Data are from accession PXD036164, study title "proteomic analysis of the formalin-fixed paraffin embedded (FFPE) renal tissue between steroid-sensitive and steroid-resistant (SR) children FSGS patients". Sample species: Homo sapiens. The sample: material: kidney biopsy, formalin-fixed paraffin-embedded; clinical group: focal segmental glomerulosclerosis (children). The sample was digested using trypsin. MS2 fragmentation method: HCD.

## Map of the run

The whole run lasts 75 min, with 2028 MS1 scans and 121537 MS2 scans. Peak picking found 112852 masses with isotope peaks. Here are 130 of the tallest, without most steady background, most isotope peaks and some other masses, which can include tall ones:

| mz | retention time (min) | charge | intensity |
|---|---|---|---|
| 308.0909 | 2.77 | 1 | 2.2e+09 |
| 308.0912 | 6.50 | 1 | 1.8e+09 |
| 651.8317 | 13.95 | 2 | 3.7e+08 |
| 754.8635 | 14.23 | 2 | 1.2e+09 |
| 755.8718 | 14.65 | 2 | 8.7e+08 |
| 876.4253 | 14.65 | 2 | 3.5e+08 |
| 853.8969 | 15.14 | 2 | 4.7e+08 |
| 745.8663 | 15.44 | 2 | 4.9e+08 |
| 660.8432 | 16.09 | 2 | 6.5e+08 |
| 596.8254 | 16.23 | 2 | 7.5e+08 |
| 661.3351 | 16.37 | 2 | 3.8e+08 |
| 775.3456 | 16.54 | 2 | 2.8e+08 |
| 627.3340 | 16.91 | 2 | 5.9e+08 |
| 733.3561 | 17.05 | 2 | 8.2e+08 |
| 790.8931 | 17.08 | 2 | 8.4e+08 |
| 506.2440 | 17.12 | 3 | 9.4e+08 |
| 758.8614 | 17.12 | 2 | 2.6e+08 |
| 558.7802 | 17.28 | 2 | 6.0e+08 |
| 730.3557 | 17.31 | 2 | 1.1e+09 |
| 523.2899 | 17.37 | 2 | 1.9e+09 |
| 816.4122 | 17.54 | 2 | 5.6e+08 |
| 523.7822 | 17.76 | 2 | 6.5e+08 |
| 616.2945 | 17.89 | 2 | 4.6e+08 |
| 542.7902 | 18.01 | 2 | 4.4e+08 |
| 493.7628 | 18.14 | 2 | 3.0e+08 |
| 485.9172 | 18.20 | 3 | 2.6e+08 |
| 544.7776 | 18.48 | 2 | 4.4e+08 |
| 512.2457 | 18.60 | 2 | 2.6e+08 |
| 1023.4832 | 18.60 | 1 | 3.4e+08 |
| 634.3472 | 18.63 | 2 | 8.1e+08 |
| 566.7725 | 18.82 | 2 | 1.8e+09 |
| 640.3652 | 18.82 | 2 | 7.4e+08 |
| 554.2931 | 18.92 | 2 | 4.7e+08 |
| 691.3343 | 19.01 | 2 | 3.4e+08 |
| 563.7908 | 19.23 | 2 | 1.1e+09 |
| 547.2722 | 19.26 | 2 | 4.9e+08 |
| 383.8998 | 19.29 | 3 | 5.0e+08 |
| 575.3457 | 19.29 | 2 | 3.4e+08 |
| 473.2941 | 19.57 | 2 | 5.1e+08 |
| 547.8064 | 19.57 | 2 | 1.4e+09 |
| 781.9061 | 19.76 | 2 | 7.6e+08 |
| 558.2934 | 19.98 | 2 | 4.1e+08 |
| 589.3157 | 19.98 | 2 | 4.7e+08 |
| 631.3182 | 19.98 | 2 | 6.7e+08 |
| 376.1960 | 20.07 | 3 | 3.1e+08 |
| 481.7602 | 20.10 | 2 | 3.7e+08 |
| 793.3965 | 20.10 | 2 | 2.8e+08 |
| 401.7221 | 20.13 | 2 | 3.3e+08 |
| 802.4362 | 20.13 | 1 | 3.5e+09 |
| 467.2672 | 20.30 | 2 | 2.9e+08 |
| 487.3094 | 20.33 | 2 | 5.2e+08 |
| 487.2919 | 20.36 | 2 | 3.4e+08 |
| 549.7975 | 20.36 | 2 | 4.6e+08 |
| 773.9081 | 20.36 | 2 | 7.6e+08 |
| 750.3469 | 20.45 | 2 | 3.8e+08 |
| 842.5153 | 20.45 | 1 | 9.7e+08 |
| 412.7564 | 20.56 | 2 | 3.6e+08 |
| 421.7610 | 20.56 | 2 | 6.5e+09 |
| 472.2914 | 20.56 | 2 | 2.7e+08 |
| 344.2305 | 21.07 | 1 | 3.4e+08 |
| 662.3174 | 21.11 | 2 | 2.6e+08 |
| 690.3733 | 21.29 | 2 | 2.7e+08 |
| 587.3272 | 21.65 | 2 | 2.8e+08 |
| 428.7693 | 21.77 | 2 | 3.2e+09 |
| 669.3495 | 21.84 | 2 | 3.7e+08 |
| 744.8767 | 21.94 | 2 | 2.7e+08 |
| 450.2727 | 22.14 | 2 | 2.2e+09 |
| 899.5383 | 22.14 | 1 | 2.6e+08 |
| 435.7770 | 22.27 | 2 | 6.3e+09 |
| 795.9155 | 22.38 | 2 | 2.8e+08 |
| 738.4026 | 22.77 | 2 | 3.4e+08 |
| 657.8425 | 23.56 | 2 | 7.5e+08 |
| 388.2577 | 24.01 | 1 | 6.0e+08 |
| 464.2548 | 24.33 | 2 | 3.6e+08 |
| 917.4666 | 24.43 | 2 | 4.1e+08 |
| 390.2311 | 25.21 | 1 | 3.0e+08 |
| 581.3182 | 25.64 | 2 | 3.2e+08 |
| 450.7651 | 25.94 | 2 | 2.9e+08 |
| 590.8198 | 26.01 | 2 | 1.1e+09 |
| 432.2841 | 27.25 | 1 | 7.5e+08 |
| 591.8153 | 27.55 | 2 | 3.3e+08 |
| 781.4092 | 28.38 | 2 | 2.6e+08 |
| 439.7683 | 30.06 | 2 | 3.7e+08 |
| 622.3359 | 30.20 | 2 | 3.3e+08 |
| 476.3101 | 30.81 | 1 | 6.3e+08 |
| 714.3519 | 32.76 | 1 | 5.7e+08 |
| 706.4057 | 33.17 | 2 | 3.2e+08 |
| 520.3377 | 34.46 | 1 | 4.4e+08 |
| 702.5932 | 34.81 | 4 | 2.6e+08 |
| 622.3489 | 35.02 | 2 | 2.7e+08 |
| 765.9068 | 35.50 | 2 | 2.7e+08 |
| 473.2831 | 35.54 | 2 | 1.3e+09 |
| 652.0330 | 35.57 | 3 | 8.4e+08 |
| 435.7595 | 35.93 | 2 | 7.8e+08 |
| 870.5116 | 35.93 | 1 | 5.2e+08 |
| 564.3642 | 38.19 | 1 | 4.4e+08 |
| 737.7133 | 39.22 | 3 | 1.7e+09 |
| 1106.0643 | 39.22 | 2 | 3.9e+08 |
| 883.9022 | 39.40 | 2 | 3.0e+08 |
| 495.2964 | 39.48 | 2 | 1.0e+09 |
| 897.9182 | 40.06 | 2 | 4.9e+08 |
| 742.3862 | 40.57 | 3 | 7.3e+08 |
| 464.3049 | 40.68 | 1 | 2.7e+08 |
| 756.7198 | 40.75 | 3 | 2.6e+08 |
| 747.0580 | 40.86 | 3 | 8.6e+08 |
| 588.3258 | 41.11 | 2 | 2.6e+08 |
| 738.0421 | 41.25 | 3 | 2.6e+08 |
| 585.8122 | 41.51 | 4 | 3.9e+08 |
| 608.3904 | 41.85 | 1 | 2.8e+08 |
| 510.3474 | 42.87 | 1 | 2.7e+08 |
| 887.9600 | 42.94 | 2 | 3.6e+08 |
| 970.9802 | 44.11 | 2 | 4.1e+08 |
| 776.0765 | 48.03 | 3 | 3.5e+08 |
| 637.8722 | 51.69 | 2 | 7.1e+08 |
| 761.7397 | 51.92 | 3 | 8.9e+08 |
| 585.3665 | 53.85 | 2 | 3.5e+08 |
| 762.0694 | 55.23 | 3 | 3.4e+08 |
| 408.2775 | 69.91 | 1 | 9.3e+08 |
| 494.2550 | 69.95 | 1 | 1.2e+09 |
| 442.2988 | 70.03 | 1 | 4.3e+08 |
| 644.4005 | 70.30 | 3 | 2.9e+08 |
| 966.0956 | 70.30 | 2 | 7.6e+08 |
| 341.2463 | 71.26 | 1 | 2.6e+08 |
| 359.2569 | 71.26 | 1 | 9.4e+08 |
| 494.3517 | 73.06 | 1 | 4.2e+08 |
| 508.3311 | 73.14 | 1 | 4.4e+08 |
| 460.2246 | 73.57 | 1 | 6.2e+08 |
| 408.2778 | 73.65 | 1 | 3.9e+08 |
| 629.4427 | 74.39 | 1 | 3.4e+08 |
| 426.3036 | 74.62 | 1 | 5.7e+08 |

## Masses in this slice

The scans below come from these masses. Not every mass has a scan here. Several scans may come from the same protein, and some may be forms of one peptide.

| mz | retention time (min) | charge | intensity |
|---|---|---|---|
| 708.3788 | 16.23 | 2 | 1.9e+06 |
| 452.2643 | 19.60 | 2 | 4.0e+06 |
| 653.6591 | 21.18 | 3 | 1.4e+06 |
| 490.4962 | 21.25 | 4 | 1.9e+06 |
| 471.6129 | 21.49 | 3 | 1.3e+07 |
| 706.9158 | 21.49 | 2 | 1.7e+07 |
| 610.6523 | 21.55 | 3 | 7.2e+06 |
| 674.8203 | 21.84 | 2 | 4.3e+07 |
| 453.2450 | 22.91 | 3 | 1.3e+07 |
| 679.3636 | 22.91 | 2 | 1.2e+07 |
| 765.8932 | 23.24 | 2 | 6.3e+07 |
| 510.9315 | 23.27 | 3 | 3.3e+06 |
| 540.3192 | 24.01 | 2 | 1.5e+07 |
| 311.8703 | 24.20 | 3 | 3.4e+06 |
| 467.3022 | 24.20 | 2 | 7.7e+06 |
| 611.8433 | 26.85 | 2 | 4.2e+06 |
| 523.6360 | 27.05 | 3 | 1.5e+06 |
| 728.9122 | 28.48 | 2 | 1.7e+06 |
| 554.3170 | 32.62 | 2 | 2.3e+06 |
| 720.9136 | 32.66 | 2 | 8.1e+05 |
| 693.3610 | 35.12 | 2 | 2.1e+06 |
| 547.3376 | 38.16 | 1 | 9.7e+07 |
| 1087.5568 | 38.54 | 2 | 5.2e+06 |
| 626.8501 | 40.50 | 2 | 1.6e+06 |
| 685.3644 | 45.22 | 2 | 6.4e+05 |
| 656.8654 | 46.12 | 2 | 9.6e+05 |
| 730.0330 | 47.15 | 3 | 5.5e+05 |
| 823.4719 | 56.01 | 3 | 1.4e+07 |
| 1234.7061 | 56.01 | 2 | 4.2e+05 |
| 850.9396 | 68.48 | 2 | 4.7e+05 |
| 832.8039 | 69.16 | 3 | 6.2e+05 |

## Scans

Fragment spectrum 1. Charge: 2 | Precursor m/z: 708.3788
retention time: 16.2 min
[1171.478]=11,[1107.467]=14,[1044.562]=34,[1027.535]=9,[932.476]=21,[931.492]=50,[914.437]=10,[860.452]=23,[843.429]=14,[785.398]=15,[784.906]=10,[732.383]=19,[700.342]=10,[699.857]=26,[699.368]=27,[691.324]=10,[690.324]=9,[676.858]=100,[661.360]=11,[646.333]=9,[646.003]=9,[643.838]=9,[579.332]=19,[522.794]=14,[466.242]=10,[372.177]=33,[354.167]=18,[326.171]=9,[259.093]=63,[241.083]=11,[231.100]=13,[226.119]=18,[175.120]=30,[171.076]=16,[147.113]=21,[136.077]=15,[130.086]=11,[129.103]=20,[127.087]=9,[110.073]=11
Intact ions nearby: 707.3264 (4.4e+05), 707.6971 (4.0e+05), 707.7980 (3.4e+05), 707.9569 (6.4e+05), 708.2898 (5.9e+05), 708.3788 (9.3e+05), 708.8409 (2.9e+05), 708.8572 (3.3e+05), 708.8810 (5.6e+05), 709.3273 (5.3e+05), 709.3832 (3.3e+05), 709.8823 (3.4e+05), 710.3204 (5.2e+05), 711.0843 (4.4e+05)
Best hit: EEILAQAK[Methyl]ENEK
Estimated confidence: 55%
Not ruled out: EEILAQAKENE[Methyl]K, probability 15%; EEILAQAKE[Methyl]NEK, probability 15%
Protein: Myosin-9 (MYH9, P35579)
Peak labels for the first candidate: y1-18 = 129.103, y1-17 = 130.086, y1 = 147.113, a2 = 231.100, b2-18 = 241.083, b2 = 259.093, b3-18 = 354.167, b3 = 372.177, y8^2+ = 466.242, y9^2+ = 522.794, y10^2+ = 579.332, y5 = 661.360, parent-18^2+ = 699.368, parent-17^2+ = 699.857, y6 = 732.383, y7-17 = 843.429, y7 = 860.452, y8 = 931.492, y9-17 = 1027.535, y9 = 1044.562

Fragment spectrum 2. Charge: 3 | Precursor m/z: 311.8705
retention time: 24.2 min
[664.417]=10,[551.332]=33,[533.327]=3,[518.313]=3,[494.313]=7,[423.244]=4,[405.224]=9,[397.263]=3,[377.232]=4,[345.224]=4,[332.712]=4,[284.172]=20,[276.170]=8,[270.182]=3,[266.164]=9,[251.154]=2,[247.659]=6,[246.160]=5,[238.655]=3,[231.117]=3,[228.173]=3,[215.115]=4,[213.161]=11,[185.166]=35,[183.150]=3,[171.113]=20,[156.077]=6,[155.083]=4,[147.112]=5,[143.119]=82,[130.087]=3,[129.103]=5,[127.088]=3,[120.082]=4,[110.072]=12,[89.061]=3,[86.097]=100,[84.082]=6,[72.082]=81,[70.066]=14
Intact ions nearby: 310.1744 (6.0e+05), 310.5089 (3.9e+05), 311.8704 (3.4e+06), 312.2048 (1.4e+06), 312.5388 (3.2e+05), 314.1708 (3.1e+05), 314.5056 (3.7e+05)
Best hit: GLVLGPIHK
Estimated confidence: 99%
Not ruled out: none found
Protein: Amino acid transporter heavy chain SLC3A2 (SLC3A2, P08195)
Peak labels: Imm-P = 70.066, Imm-V = 72.082, Imm-K-17 = 84.082, Imm-L/I = 86.097, Imm-H = 110.072, GP-28 internal = 127.088, y1-18 = 129.103, y1-17 = 130.087, a2 = 143.119, y1 = 147.112, GP internal = 155.083, b2 = 171.113, LV-28 internal = 185.166, LV internal = 213.161, y4^2+ = 247.659, y2-18 = 266.164, b3 = 270.182, y5^2+ = 276.170, y2 = 284.172, y6^2+ = 332.712, GPIH internal = 405.224, y4 = 494.313, y5 = 551.332, y6 = 664.417

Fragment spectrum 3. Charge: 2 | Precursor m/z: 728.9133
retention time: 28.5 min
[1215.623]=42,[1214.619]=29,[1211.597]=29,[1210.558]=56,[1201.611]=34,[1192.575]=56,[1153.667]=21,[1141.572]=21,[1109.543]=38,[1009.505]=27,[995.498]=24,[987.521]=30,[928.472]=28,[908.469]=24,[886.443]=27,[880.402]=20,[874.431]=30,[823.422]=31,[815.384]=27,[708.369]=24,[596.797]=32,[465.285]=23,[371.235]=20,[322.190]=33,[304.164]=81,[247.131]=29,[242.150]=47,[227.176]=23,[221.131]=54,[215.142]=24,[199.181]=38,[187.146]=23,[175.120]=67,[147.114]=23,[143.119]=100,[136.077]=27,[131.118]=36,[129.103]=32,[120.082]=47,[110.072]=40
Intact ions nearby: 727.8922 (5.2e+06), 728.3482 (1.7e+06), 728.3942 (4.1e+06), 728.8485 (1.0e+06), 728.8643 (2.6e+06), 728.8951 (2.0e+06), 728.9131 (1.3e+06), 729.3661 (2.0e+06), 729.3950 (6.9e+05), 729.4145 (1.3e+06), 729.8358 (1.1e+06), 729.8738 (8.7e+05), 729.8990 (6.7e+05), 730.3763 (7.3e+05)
Best hit: unidentified

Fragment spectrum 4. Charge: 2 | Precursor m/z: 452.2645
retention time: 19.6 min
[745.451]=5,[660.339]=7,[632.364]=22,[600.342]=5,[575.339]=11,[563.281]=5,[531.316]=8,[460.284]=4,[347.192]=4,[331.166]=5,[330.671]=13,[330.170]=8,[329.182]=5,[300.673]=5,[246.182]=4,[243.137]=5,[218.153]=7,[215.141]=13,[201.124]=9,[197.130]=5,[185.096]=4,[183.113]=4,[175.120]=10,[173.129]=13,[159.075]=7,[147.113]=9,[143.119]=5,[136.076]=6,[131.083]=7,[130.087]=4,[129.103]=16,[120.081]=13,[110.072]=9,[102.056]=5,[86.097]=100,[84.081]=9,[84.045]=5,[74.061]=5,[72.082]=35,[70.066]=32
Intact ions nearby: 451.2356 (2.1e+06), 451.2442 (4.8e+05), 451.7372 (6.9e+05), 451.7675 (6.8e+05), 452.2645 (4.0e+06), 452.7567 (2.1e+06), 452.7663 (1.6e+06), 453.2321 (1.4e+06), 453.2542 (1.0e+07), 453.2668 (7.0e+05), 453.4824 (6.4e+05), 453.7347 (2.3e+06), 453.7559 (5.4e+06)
Best hit: ASITALEAK
Estimated confidence: 99%
Not ruled out: none found
Protein: Myosin-9 (MYH9, P35579)
Peak labels: Imm-T = 74.061, Imm-E-18 = 84.045, Imm-K-17 = 84.081, Imm-L/I = 86.097, Imm-E = 102.056, y1-18 = 129.103, y1-17 = 130.087, a2 = 131.083, y1 = 147.113, b2 = 159.075, IT-18 internal = 197.130, y2-17 = 201.124, IT internal = 215.141, y2 = 218.153, LE internal = 243.137, y3-18 = 329.182, y3-17 = 330.170, y3 = 347.192, y4 = 460.284, y5 = 531.316, y6 = 632.364, y7 = 745.451

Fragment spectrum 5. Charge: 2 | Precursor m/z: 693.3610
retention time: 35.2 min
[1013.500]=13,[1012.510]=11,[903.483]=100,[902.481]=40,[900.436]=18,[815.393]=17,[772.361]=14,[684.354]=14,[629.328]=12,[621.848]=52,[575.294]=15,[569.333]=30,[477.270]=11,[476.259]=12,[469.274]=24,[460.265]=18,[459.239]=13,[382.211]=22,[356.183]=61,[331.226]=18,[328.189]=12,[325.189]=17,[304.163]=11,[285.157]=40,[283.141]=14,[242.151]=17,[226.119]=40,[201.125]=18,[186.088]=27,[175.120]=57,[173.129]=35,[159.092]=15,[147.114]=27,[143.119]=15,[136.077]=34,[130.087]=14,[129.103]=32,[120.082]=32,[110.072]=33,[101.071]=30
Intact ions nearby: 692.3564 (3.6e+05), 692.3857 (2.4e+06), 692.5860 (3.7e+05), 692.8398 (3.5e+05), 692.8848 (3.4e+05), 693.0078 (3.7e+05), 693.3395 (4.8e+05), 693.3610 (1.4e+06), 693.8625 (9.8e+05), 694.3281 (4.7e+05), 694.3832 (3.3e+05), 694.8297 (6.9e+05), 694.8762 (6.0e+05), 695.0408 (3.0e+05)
Best hit: [Formyl]-DVLLQVDDERR
Estimated confidence: 85%
Not ruled out: none found
Protein: Myosin-9 (MYH9, P35579)
Peak labels: Imm-Q = 101.071, y1 = 175.120, a3 = 328.189, y2 = 331.226, b3 = 356.183, y3 = 460.265, b4 = 469.274, y4 = 575.294, y10^2+ = 621.848, parent-18^2+ = 684.354, y6-17 = 772.361, y7-17 = 900.436, y8-18 = 1012.510, y8-17 = 1013.500

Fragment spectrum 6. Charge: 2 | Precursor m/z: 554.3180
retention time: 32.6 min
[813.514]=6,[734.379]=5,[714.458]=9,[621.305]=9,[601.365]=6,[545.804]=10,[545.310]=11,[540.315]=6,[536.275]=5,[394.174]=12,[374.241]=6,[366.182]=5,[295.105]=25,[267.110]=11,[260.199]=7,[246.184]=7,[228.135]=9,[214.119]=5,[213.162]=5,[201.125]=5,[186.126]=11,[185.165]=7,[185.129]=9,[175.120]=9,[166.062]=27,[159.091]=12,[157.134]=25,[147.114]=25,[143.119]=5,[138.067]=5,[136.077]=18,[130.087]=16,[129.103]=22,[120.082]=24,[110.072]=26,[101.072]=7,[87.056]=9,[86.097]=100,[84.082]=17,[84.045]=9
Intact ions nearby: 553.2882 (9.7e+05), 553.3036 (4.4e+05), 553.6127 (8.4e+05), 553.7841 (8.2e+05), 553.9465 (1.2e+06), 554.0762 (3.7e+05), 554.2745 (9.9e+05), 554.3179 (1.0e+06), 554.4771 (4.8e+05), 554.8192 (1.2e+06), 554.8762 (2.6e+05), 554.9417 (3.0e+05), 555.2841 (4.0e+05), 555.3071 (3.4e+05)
Best hit: [Formyl]-HEVININLK
Estimated confidence: 90%
Not ruled out: none found
Protein: Glutathione S-transferase omega-1 (GSTO1, P78417)
Peak labels: Imm-E-18 = 84.045, Imm-K-17 = 84.082, Imm-L/I = 86.097, Imm-N = 87.056, Imm-H = 110.072, y1-18 = 129.103, y1-17 = 130.087, a1 = 138.067, y1 = 147.114, b1 = 166.062, VI-28 internal = 185.165, VI internal = 213.162, IN internal = 228.135, y2 = 260.199, a2 = 267.110, b2 = 295.105, a3 = 366.182, y3 = 374.241, b3 = 394.174, parent-18^2+ = 545.310, parent-17^2+ = 545.804, y5 = 601.365, b5 = 621.305, y6 = 714.458, b6 = 734.379, y7 = 813.514

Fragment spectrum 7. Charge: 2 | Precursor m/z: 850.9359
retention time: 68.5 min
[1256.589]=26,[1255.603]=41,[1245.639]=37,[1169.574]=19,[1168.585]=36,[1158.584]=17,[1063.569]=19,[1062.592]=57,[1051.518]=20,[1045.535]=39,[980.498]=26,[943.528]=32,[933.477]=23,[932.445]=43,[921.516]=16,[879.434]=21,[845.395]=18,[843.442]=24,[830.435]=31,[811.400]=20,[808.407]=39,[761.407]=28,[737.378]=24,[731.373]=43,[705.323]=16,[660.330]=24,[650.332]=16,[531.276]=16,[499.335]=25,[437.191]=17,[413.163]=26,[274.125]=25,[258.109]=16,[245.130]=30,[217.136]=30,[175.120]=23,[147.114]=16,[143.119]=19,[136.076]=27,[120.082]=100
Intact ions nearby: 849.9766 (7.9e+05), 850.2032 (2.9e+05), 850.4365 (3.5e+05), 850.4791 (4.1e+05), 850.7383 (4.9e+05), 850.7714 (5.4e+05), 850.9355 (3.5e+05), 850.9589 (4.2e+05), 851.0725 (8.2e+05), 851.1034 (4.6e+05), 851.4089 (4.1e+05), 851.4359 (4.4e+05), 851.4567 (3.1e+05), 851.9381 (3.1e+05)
Best hit: MGPGLSLISYTFVC[Carbamidomethyl]R
Estimated confidence: 90%
Not ruled out: none found
Protein: CD177 antigen (CD177, Q8N6Q3)
Peak labels: Imm-F = 120.082, Imm-Y = 136.076, y1 = 175.120, y6 = 845.395, y7 = 932.445, y9 = 1158.584, y10 = 1245.639

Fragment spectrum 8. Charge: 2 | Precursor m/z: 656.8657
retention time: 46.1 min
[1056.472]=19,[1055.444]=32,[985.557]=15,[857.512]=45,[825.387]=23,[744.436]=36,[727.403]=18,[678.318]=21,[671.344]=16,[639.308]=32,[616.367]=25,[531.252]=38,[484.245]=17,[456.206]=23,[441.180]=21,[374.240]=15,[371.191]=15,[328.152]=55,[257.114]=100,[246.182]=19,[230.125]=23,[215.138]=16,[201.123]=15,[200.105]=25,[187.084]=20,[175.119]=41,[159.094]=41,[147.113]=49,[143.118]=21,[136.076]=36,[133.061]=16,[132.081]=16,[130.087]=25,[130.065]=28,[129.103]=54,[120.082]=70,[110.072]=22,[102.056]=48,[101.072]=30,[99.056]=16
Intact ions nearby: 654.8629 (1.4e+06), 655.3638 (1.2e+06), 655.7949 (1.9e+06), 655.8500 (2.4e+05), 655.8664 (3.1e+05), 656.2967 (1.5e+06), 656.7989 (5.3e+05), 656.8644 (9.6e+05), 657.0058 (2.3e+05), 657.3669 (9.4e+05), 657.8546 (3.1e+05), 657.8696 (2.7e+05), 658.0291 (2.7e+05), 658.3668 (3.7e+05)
Best hit: [Formyl]-VEAQLQELQVK
Estimated confidence: 90%
Not ruled out: none found
Protein: Myosin-9 (MYH9, P35579)
Peak labels: Imm-Q = 101.072, Imm-E = 102.056, y1-18 = 129.103, y1-17 = 130.087, y1 = 147.113, y2 = 246.182, b2 = 257.114, b3 = 328.152, LQE internal = 371.191, y3 = 374.240, b4 = 456.206, y5 = 616.367, y6-17 = 727.403, y7 = 857.512

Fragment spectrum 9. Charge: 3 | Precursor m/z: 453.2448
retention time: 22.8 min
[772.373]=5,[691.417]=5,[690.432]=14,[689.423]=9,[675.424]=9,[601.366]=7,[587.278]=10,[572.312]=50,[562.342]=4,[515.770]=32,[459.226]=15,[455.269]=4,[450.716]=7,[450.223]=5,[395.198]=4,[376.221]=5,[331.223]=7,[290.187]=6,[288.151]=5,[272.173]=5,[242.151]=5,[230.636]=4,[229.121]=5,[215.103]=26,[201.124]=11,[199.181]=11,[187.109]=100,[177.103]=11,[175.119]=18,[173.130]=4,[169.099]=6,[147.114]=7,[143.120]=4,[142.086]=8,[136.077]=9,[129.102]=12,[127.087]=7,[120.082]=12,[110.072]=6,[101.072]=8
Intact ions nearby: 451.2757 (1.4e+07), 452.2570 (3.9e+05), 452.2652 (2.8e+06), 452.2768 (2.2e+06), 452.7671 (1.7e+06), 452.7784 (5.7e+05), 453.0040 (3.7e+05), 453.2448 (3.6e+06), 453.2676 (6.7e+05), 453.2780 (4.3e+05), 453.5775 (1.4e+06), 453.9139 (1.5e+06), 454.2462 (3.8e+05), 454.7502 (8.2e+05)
Best hit: DVLLQVDDERR
Estimated confidence: 99%
Not ruled out: none found
Protein: Myosin-9 (MYH9, P35579)
Peak labels: Imm-Q = 101.072, y1 = 175.119, a2 = 187.109, b2 = 215.103, y3^2+ = 230.636, LQ internal = 242.151, y4^2+ = 288.151, y2 = 331.223, y6^2+ = 395.198, y7-18^2+ = 450.223, y7-17^2+ = 450.716, y7^2+ = 459.226, y8^2+ = 515.770, y9^2+ = 572.312, y6-17 = 772.373

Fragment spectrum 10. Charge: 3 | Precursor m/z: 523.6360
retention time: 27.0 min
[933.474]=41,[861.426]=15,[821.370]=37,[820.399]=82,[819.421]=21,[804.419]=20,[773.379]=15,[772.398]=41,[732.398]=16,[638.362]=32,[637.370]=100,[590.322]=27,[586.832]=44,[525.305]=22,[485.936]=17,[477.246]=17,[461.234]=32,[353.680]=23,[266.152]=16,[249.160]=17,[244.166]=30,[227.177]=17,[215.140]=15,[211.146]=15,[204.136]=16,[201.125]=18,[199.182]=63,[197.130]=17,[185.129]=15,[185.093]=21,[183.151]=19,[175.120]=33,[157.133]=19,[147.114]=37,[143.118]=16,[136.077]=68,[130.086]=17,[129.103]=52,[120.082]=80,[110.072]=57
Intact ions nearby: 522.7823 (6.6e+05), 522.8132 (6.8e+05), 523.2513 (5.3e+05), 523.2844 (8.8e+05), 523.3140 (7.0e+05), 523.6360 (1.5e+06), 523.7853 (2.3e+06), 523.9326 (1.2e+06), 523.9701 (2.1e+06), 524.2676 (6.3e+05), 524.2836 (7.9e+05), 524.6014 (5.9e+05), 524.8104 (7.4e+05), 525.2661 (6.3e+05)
Best hit: LPSVPSTHLPAGPAPK
Estimated confidence: 90%
Not ruled out: none found
Protein: Charged multivesicular body protein 4a (CHMP4A, Q9BY43)
Peak labels: Imm-H = 110.072, y1-18 = 129.103, y1-17 = 130.086, y1 = 147.114, a2 = 183.151, b2 = 211.146, y2 = 244.166, PAP internal = 266.152, y15^3+ = 485.936, y12^2+ = 586.832, y7 = 637.370

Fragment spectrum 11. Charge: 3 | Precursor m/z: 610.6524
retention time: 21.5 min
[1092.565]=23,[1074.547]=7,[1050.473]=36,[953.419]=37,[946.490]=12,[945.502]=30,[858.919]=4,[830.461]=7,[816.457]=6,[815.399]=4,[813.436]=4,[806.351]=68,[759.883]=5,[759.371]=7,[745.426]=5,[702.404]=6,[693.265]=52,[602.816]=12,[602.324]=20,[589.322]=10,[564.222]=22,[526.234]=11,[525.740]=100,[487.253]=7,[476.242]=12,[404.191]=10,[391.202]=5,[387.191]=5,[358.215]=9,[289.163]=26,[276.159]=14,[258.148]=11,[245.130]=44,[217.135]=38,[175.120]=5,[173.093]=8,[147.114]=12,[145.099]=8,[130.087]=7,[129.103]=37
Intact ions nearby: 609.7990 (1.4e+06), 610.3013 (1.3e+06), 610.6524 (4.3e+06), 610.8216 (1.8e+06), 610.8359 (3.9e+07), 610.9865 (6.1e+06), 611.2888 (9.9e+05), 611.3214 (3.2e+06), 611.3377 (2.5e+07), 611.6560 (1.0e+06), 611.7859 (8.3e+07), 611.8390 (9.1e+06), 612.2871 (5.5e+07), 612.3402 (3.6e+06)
Best hit: none found

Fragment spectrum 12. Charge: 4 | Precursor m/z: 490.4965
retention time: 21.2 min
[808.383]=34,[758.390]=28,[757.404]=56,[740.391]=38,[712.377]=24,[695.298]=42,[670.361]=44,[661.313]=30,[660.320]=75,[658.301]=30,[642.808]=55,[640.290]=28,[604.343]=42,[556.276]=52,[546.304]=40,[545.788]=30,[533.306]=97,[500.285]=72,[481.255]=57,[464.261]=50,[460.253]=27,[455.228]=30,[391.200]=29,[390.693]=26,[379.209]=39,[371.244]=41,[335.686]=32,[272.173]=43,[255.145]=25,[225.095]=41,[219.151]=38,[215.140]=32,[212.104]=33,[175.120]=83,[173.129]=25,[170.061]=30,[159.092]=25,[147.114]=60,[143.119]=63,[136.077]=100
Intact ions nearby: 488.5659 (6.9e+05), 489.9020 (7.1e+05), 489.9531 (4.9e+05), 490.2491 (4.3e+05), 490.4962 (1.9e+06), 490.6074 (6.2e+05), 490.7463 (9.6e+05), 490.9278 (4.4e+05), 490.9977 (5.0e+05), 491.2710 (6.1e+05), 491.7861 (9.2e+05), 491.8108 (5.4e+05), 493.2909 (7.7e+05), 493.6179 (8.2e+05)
Best hit: AQSHSFPNYGLSHGLTSR
Estimated confidence: 90%
Not ruled out: none found
Protein: Haloacid dehalogenase-like hydrolase domain-containing protein 3 (HDHD3, Q9BSH5)
Peak labels: Imm-Y = 136.077, y1 = 175.120, y6^2+ = 335.686, y9^2+ = 464.261, y5 = 533.306, y10^2+ = 545.788, b6-18 = 640.290, b6 = 658.301, y6 = 670.361, y7 = 757.404

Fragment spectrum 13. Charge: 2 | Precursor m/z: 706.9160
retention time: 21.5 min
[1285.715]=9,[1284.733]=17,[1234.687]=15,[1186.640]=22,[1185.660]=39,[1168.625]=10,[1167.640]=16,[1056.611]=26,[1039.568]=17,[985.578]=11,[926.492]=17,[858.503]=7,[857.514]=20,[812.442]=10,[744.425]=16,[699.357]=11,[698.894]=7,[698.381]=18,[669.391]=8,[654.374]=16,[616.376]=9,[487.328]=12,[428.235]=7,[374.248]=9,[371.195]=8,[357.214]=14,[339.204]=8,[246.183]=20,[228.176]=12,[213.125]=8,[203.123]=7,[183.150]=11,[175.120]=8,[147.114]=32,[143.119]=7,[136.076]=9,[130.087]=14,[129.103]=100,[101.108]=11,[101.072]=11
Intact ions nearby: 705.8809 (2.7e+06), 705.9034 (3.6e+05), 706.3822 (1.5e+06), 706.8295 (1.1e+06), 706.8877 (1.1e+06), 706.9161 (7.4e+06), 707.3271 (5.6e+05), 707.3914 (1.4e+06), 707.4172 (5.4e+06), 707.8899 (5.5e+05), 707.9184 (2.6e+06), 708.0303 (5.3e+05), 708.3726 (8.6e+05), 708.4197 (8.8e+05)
Compared with scan 8, this peptide measures about 100.10 Da heavier. Recurring here: that scan's y1, y2, y3, y5 and y7. Shifted by that mass: scan 8's b2 to 357.214 (b3 here).
Best hit: KVEAQLQELQVK
Estimated confidence: 99%
Not ruled out: none found
Protein: Myosin-9 (MYH9, P35579)
Peak labels: Imm-Q = 101.072, a1 = 101.108, y1-18 = 129.103, y1-17 = 130.087, y1 = 147.114, b2 = 228.176, y2 = 246.183, b3-18 = 339.204, b3 = 357.214, LQE internal = 371.195, y3 = 374.248, y4 = 487.328, y5 = 616.376, b6 = 669.391, y6 = 744.425, y7 = 857.514, b8 = 926.492, y8 = 985.578, b9 = 1039.568, y9 = 1056.611, b10 = 1167.640, y10-17 = 1168.625, y10 = 1185.660, y11 = 1284.733

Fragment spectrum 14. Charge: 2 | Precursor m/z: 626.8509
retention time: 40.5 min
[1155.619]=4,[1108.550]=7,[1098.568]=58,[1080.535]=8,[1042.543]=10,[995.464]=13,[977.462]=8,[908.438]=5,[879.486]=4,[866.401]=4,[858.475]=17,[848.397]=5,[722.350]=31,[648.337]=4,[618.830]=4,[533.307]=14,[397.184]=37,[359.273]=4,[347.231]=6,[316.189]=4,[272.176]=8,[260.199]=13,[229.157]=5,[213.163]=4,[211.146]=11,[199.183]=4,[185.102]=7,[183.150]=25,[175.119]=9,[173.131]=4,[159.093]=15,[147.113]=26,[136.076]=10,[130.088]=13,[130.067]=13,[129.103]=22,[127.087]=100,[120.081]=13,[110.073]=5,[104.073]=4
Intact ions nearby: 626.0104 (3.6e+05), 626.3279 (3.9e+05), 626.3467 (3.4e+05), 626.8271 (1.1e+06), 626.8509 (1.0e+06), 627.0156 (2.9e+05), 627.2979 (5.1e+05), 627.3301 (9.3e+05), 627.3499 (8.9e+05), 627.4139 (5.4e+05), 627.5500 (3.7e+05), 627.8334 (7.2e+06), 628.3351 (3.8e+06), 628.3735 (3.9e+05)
Best hit: PLYEEYVVLK
Estimated confidence: 99%
Not ruled out: none found
Protein: Angiotensin-converting enzyme 2 (ACE2, Q9BYF1)
Peak labels: y1-18 = 129.103, y1-17 = 130.088, Imm-Y = 136.076, y1 = 147.113, a2 = 183.150, b2 = 211.146, y2 = 260.199, y7 = 879.486, y8 = 1042.543, y9 = 1155.619

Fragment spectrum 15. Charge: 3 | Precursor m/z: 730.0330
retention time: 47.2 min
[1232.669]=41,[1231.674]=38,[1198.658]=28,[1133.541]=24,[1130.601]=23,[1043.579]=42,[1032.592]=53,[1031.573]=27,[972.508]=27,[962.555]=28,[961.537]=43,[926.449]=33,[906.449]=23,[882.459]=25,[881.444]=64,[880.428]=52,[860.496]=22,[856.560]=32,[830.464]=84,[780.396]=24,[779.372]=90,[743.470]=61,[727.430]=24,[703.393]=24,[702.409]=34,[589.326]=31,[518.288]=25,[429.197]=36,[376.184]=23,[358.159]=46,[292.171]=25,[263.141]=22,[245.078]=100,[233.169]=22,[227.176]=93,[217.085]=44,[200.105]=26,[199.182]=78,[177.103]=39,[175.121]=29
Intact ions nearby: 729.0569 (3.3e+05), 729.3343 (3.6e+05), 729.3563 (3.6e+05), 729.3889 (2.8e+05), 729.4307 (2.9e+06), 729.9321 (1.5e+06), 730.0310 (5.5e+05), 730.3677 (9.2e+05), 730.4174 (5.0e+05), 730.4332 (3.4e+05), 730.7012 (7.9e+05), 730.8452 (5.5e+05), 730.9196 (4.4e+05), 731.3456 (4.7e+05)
Best hit: DELADEIANSSGK[Formyl]GALALEEK
Estimated confidence: 40%
Not ruled out: none found
Protein: Myosin-9 (MYH9, P35579), if the peptide is right
Peak labels: a2 = 217.085, b2 = 245.078, b3 = 358.159, b4 = 429.197, y4 = 518.288, y5 = 589.326, y6 = 702.409, y8 = 830.464, y17^2+ = 880.428, y19^2+ = 972.508, y10 = 1043.579, y11 = 1130.601

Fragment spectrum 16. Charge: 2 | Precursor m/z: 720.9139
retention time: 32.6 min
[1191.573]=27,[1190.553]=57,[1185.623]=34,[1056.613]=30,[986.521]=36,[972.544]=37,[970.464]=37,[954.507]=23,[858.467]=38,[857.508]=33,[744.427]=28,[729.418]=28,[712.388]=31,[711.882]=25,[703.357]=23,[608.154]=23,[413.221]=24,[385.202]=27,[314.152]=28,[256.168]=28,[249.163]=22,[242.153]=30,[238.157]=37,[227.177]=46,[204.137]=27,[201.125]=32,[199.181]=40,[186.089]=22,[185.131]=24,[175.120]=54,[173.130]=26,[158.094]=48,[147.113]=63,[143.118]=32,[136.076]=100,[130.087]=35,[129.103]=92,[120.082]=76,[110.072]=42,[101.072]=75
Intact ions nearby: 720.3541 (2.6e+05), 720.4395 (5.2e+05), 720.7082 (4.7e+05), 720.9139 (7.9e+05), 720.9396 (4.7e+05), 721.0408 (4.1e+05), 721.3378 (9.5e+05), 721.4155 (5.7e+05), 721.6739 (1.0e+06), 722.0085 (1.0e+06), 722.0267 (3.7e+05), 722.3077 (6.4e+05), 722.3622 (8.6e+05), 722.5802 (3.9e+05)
Relative to scan 13, this peptide measures about 28.00 Da heavier. The peaks in common include scan 13's y1, y6, y7 and y9. Moved by the same mass: scan 13's b2 to 256.168, b3 to 385.202, b8 to 954.507.
Best hit: K[Formyl]VEAQLQELQVK
Estimated confidence: 85%
Not ruled out: none found
Protein: Myosin-9 (MYH9, P35579)
Peak labels: Imm-Q = 101.072, a1 = 129.103, y1-17 = 130.087, y1 = 147.113, b2-18 = 238.157, b2 = 256.168, b3 = 385.202, b7^2+ = 413.221, parent-17^2+ = 712.388, y6 = 744.427, y7 = 857.508, b8 = 954.507, y9 = 1056.613

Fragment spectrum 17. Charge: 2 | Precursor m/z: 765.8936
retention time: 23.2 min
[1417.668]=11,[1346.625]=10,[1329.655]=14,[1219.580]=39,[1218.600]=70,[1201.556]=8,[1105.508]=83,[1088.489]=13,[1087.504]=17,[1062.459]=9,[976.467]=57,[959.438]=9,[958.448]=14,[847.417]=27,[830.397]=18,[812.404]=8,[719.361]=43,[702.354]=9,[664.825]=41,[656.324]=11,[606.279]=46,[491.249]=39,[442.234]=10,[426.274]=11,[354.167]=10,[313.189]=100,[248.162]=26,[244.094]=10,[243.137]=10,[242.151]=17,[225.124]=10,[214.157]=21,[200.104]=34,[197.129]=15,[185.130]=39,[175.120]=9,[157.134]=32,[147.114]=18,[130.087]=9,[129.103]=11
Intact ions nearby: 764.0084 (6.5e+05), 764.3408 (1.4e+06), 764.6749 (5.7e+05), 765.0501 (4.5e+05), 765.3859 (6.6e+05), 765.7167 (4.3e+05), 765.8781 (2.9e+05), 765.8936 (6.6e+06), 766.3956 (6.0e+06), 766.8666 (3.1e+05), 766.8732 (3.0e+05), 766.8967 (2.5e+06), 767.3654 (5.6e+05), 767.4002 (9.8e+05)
Best hit: IAQLEEQLDNETK
Estimated confidence: 99%
Not ruled out: none found
Protein: Myosin-9 (MYH9, P35579)
Peak labels: y1-18 = 129.103, y1-17 = 130.087, y1 = 147.114, a2 = 157.134, b2 = 185.130, AQ internal = 200.104, QL-28 internal = 214.157, LE-18 internal = 225.124, QL internal = 242.151, LE internal = 243.137, NE internal = 244.094, y2 = 248.162, b3 = 313.189, b4 = 426.274, AQLE internal = 442.234, y4 = 491.249, y5 = 606.279, y11-18^2+ = 664.825, y6 = 719.361, y7-17 = 830.397, y7 = 847.417, y8-18 = 958.448, y8-17 = 959.438, y8 = 976.467, y9-18 = 1087.504, y9-17 = 1088.489, y9 = 1105.508, y10-17 = 1201.556, y10 = 1218.600

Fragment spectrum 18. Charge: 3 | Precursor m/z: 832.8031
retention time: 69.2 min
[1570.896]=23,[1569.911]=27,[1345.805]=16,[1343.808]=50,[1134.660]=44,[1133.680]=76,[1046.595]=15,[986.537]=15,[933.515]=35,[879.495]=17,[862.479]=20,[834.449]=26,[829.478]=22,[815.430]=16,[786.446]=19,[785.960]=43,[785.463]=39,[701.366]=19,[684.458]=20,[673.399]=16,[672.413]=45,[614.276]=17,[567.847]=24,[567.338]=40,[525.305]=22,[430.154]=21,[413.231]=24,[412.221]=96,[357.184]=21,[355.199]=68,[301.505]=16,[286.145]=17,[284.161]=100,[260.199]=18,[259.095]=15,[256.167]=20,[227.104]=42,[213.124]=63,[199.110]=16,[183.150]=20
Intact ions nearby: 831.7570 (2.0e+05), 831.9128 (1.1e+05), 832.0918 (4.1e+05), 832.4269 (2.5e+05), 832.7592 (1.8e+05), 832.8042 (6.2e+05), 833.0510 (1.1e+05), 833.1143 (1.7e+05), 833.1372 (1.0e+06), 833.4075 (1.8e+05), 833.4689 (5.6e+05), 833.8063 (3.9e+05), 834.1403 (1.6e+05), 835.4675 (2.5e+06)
Best hit: [Formyl]-IAAAGLDVTSPEPLPTNHPLLTLK
Estimated confidence: 40%
Not ruled out: none found
Protein: Glyoxylate reductase/hydroxypyruvate reductase (GRHPR, Q9UBQ7), if the peptide is right
Peak labels: PT internal = 199.110, b2 = 213.124, PE internal = 227.104, a3 = 256.167, y2 = 260.199, b3 = 284.161, b4 = 355.199, b5 = 412.221, b6 = 525.305, y10^2+ = 567.338, y12^2+ = 672.413, y6 = 684.458, y14^2+ = 785.463, y14^2+ iso1 = 785.960, y16^2+ = 879.495, y18^2+ = 986.537, y10 = 1133.680, y12 = 1343.808, y14 = 1569.911

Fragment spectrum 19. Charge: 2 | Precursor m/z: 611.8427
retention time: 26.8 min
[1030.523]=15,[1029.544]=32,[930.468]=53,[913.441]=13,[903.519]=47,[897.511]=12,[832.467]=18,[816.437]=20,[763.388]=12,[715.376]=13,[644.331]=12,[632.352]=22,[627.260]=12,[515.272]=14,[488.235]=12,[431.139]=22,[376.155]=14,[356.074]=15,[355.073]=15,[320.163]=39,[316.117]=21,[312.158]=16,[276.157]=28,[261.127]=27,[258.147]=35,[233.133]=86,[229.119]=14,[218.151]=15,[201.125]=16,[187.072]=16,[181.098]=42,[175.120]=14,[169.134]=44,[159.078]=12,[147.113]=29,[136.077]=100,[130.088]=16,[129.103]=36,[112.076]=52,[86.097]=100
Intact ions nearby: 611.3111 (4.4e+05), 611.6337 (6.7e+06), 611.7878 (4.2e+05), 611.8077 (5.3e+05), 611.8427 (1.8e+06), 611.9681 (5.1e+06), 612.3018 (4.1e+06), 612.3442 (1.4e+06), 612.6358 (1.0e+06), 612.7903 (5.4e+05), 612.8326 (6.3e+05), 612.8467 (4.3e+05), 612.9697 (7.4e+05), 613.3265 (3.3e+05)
Compared with scan 4, the neutral mass is about 319.16 Da heavier. The peaks in common include that scan's y1, y2 and y6.
Best hit: [Formyl]-YKASITALEAK
Estimated confidence: 60%
Not ruled out: YK[Formyl]ASITALEAK, probability 25%
Protein: Myosin-9 (MYH9, P35579)
Peak labels for the first candidate: Imm-L/I = 86.097, y1-18 = 129.103, y1-17 = 130.088, Imm-Y = 136.077, y1 = 147.113, y2-17 = 201.125, y2 = 218.151, b2 = 320.163, y6 = 632.352, b7 = 763.388, y8 = 832.467, y9 = 903.519

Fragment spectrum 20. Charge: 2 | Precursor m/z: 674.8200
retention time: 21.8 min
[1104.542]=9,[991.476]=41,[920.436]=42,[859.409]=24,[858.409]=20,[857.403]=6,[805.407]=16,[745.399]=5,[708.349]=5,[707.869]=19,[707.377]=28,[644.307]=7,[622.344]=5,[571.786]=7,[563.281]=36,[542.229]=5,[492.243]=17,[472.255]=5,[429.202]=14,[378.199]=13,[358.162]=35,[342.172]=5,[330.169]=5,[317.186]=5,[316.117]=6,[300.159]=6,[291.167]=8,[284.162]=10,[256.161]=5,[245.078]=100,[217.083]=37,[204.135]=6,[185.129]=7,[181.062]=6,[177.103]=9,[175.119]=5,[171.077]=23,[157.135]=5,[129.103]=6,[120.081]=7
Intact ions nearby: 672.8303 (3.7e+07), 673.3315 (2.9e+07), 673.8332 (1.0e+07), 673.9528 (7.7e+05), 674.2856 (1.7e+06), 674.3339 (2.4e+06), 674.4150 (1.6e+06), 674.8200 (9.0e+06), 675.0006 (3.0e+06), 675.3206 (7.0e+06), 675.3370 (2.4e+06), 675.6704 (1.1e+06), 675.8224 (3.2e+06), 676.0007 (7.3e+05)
Best hit: DELADEIANSSGK
Estimated confidence: 99%
Not ruled out: none found
Protein: Myosin-9 (MYH9, P35579)
Peak labels: y1-18 = 129.103, LA-28 internal = 157.135, LA internal = 185.129, y2 = 204.135, a2 = 217.083, b2 = 245.078, y3 = 291.167, LAD internal = 300.159, ADE internal = 316.117, a3 = 330.169, b3 = 358.162, y4 = 378.199, b4 = 429.202, y5 = 492.243, y6 = 563.281, y8 = 805.407, b8 = 857.403, y9 = 920.436, y10 = 991.476

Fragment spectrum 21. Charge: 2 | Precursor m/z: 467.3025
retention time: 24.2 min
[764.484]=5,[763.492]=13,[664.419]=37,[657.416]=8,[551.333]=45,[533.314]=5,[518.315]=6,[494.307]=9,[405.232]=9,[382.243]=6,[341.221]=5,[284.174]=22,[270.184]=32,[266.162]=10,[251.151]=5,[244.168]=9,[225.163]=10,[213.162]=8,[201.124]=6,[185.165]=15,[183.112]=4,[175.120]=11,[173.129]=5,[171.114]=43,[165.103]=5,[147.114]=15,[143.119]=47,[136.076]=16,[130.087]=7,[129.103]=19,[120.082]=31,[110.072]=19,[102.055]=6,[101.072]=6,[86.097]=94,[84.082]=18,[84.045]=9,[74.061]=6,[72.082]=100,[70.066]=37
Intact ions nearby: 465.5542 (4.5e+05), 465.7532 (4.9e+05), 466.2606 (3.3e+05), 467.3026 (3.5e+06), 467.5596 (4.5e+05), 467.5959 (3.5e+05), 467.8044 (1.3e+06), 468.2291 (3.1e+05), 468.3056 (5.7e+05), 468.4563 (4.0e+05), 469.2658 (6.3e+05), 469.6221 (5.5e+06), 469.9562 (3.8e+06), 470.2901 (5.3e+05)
The same neutral mass as scan 2, at another charge and at about the same time. The peaks in common include that scan's b2, b3, y1, y2, y4, y5 and y6.
Best hit: GLVLGPIHK
Estimated confidence: 99%
Not ruled out: none found
Protein: Amino acid transporter heavy chain SLC3A2 (SLC3A2, P08195)
Peak labels: Imm-P = 70.066, Imm-V = 72.082, Imm-K-17 = 84.082, Imm-L/I = 86.097, Imm-H = 110.072, y1-18 = 129.103, y1-17 = 130.087, a2 = 143.119, y1 = 147.114, b2 = 171.114, LV-28 internal = 185.165, LV internal = 213.162, IH internal = 251.151, y2-18 = 266.162, b3 = 270.184, y2 = 284.174, y7^2+ = 382.243, y4 = 494.307, y5 = 551.333, y6 = 664.419, y7 = 763.492

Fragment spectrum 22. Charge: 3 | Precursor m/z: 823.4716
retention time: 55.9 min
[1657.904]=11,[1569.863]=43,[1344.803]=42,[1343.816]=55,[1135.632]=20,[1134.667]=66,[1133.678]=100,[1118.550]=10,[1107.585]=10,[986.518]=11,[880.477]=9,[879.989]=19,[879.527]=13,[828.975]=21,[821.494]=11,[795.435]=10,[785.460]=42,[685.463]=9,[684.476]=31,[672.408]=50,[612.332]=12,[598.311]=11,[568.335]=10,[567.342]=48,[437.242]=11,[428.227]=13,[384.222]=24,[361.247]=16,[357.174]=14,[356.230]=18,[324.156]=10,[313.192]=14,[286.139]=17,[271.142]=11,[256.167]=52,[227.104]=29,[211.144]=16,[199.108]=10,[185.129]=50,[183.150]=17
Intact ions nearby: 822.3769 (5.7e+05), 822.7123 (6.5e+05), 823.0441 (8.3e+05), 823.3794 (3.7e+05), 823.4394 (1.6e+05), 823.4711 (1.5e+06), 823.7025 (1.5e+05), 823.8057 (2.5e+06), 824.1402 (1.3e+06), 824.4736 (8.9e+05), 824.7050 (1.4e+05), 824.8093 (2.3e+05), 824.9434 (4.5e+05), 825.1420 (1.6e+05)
Best hit: IAAAGLDVTSPEPLPTNHPLLTLK
Estimated confidence: 90%
Not ruled out: none found
Protein: Glyoxylate reductase/hydroxypyruvate reductase (GRHPR, Q9UBQ7)
Peak labels: PL-28 internal = 183.150, b2 = 185.129, PT internal = 199.108, PL internal = 211.144, PE internal = 227.104, b3 = 256.167, AAAG internal = 271.142, AAGL internal = 313.192, PEP internal = 324.156, a5 = 356.230, y3 = 361.247, b5 = 384.222, PEPL internal = 437.242, y10^2+ = 567.342, b7 = 612.332, y12^2+ = 672.408, y6 = 684.476, y14^2+ = 785.460, y15^2+ = 828.975, b12-18 = 1107.585, y10 = 1133.678, y12 = 1343.816

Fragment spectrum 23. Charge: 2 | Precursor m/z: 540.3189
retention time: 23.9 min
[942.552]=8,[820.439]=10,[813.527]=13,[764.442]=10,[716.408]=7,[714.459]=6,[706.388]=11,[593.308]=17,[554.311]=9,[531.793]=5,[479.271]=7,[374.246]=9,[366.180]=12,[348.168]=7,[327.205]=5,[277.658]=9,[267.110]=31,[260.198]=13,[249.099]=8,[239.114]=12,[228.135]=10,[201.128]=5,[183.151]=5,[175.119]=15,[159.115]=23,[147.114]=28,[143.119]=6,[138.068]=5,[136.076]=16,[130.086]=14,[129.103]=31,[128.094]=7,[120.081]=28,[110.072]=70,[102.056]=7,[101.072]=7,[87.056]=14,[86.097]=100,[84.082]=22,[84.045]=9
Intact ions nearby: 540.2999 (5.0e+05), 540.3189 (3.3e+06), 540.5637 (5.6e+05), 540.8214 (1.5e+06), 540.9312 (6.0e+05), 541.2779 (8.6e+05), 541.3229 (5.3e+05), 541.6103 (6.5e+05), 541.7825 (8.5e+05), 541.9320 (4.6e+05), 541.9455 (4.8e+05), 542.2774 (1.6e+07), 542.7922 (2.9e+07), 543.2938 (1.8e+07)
Compared with scan 6, this peptide measures about 28.00 Da lighter. The peaks in common include scan 6's y1, y2, y3, y6 and y7. Moved by the same mass: that scan's b2 to 267.110, b3 to 366.180, b5 to 593.308, b6 to 706.388.
Best hit: HEVININLK
Estimated confidence: 99%
Not ruled out: none found
Protein: Glutathione S-transferase omega-1 (GSTO1, P78417)
Peak labels: Imm-E-18 = 84.045, Imm-K-17 = 84.082, Imm-L/I = 86.097, Imm-N = 87.056, Imm-E = 102.056, Imm-H = 110.072, y1-18 = 129.103, y1-17 = 130.086, y1 = 147.114, IN internal = 228.135, a2 = 239.114, b2-18 = 249.099, y2 = 260.198, b2 = 267.110, VIN internal = 327.205, b3-18 = 348.168, b3 = 366.180, y3 = 374.246, b4 = 479.271, parent-17^2+ = 531.793, b5 = 593.308, b6 = 706.388, y6 = 714.459, y7 = 813.527, b7 = 820.439, y8 = 942.552

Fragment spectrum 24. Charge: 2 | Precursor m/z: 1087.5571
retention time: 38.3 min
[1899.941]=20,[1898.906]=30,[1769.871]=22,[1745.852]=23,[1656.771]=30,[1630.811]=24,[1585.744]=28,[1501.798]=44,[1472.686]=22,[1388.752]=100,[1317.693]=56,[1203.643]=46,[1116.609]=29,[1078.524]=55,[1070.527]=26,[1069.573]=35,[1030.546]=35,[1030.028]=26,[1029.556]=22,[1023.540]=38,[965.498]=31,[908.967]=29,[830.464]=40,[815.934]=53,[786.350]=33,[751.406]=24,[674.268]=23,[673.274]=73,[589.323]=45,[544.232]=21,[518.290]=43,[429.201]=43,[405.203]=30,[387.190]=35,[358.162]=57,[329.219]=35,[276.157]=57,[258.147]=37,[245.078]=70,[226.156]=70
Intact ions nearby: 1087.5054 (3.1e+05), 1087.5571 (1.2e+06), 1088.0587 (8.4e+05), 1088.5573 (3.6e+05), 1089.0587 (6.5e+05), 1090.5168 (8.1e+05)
Compared with scan 20, this peptide measures about 825.47 Da heavier. Recurring here: scan 20's b2, b3 and b4. Moved by the same mass: that scan's y5 to 1317.693 (y13 here), y6 to 1388.752 (y14 here).
Best hit: DELADEIANSSGK[Methyl]GALALEEK
Estimated confidence: 85%
Not ruled out: none found
Protein: Myosin-9 (MYH9, P35579)
Peak labels: b2 = 245.078, y2-18 = 258.147, y2 = 276.157, b3 = 358.162, y3-18 = 387.190, y3 = 405.203, b4 = 429.201, y4 = 518.290, b5 = 544.232, y5 = 589.323, b6 = 673.274, y15^2+ = 751.406, b7 = 786.350, y16^2+ = 815.934, y8 = 830.464, y18^2+ = 908.967, y19^2+ = 965.498, y20^2+ = 1030.028, parent-18^2+ = 1078.524, y11 = 1116.609, y12 = 1203.643, y13 = 1317.693, y14 = 1388.752, b15 = 1472.686, y15 = 1501.798, b16 = 1585.744, b18 = 1769.871, b19 = 1898.906

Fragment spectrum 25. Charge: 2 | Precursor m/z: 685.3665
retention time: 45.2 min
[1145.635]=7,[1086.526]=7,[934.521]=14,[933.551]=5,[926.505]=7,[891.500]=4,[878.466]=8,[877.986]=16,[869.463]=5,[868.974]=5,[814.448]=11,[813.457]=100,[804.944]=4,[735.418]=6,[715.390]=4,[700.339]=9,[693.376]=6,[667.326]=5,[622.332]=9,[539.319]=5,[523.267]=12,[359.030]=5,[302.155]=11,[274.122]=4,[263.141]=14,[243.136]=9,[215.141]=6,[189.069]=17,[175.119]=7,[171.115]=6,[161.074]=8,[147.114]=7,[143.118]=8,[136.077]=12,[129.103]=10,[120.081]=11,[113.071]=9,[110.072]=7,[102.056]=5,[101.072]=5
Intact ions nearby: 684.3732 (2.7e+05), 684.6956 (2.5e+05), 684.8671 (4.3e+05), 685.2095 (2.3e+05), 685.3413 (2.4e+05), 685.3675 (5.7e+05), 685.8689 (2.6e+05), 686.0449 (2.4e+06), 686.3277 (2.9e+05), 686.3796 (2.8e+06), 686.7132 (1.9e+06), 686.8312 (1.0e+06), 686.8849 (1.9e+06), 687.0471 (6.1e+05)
Best hit: GLLC[Carbamidomethyl]LLSDHVDK
Estimated confidence: 80%
Not ruled out: none found
Protein: Glyoxylate reductase/hydroxypyruvate reductase (GRHPR, Q9UBQ7), if the peptide is right
Peak labels: Imm-H = 110.072, y1-18 = 129.103, a2 = 143.118, y1 = 147.114, b2 = 171.115, y6 = 700.339, y8 = 926.505, y9 = 1086.526

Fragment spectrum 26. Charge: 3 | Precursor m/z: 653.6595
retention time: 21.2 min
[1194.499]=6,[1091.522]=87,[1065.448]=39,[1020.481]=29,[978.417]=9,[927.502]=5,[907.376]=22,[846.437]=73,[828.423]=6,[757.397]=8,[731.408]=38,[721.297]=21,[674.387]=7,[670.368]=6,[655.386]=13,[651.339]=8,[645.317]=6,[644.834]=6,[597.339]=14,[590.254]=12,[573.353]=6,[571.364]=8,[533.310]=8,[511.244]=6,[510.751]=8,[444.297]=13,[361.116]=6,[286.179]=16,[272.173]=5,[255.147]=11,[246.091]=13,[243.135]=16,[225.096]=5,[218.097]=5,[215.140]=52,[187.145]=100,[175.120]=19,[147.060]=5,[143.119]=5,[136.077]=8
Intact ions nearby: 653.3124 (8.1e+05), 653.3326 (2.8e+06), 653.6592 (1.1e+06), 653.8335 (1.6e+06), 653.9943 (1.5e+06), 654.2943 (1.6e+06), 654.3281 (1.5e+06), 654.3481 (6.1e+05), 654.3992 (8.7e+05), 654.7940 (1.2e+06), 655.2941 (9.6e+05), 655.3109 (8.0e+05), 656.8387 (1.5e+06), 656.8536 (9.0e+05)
Same neutral mass as scan 12, in a different charge state and at about the same time. Recurring here: that scan's y1, y5, y6 and y7.
Best hit: AQSHSFPNYGLSHGLTSR
Estimated confidence: 90%
Not ruled out: none found
Protein: Haloacid dehalogenase-like hydrolase domain-containing protein 3 (HDHD3, Q9BSH5)
Peak labels: Imm-Y = 136.077, y1 = 175.120, y5 = 533.310, y12^2+ = 651.339, y6 = 670.368, y7 = 757.397, y9 = 927.502
Looks chimeric with: IESAWMNGEDR [z=2] - b2 = 243.135, y5 = 590.254, y6 = 721.297, y7 = 907.376, y8 = 978.417, y9 = 1065.448, y10 = 1194.499

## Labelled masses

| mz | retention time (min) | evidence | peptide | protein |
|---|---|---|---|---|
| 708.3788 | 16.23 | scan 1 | EEILAQAK[Methyl]ENEK (site uncertain) | MYH9 |
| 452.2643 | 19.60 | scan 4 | ASITALEAK | MYH9 |
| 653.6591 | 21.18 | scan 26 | AQSHSFPNYGLSHGLTSR | HDHD3 |
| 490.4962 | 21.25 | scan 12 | AQSHSFPNYGLSHGLTSR | HDHD3 |
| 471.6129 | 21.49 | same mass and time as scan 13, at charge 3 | KVEAQLQELQVK | MYH9 |
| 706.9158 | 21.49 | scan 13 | KVEAQLQELQVK | MYH9 |
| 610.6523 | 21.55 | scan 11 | no label | - |
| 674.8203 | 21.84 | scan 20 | DELADEIANSSGK | MYH9 |
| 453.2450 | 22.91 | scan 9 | DVLLQVDDERR | MYH9 |
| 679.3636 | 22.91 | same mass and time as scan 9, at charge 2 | DVLLQVDDERR | MYH9 |
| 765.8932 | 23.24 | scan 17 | IAQLEEQLDNETK | MYH9 |
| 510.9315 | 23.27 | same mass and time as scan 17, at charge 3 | IAQLEEQLDNETK | MYH9 |
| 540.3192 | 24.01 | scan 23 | HEVININLK | GSTO1 |
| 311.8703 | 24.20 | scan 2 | GLVLGPIHK | SLC3A2 |
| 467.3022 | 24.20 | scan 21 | GLVLGPIHK | SLC3A2 |
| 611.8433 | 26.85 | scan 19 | [Formyl]-YKASITALEAK (site uncertain) | MYH9 |
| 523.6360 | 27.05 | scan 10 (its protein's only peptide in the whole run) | LPSVPSTHLPAGPAPK | CHMP4A (rests on one peptide) |
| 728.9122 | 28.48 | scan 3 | no label | - |
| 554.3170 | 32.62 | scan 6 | [Formyl]-HEVININLK | GSTO1 |
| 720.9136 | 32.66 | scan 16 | K[Formyl]VEAQLQELQVK | MYH9 |
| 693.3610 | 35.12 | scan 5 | [Formyl]-DVLLQVDDERR | MYH9 |
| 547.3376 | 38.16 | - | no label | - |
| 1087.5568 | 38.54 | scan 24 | DELADEIANSSGK[Methyl]GALALEEK | MYH9 |
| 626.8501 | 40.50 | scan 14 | PLYEEYVVLK | ACE2 |
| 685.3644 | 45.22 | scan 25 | GLLC[Carbamidomethyl]LLSDHVDK (uncertain) | GRHPR, if the peptide is right |
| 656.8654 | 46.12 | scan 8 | [Formyl]-VEAQLQELQVK | MYH9 |
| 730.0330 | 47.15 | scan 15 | DELADEIANSSGK[Formyl]GALALEEK (only a guess) | MYH9, if the peptide is right |
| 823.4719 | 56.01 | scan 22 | IAAAGLDVTSPEPLPTNHPLLTLK | GRHPR |
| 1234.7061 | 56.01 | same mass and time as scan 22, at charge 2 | IAAAGLDVTSPEPLPTNHPLLTLK | GRHPR |
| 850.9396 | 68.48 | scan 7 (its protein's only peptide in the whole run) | MGPGLSLISYTFVC[Carbamidomethyl]R | CD177 (rests on one peptide) |
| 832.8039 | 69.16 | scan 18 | [Formyl]-IAAAGLDVTSPEPLPTNHPLLTLK (only a guess) | GRHPR, if the peptide is right |

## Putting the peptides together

- Scans 1, 4, 5, 8, 9, 13, 16, 17, 19, 20 and 24: 9 peptides of Myosin-9 (MYH9, P35579). These scans cover residues 1249-1260, 1662-1673, 1704-1724, 1805-1828 and 1846-1856 of its 1960 residues. Scan 15 may belong here too.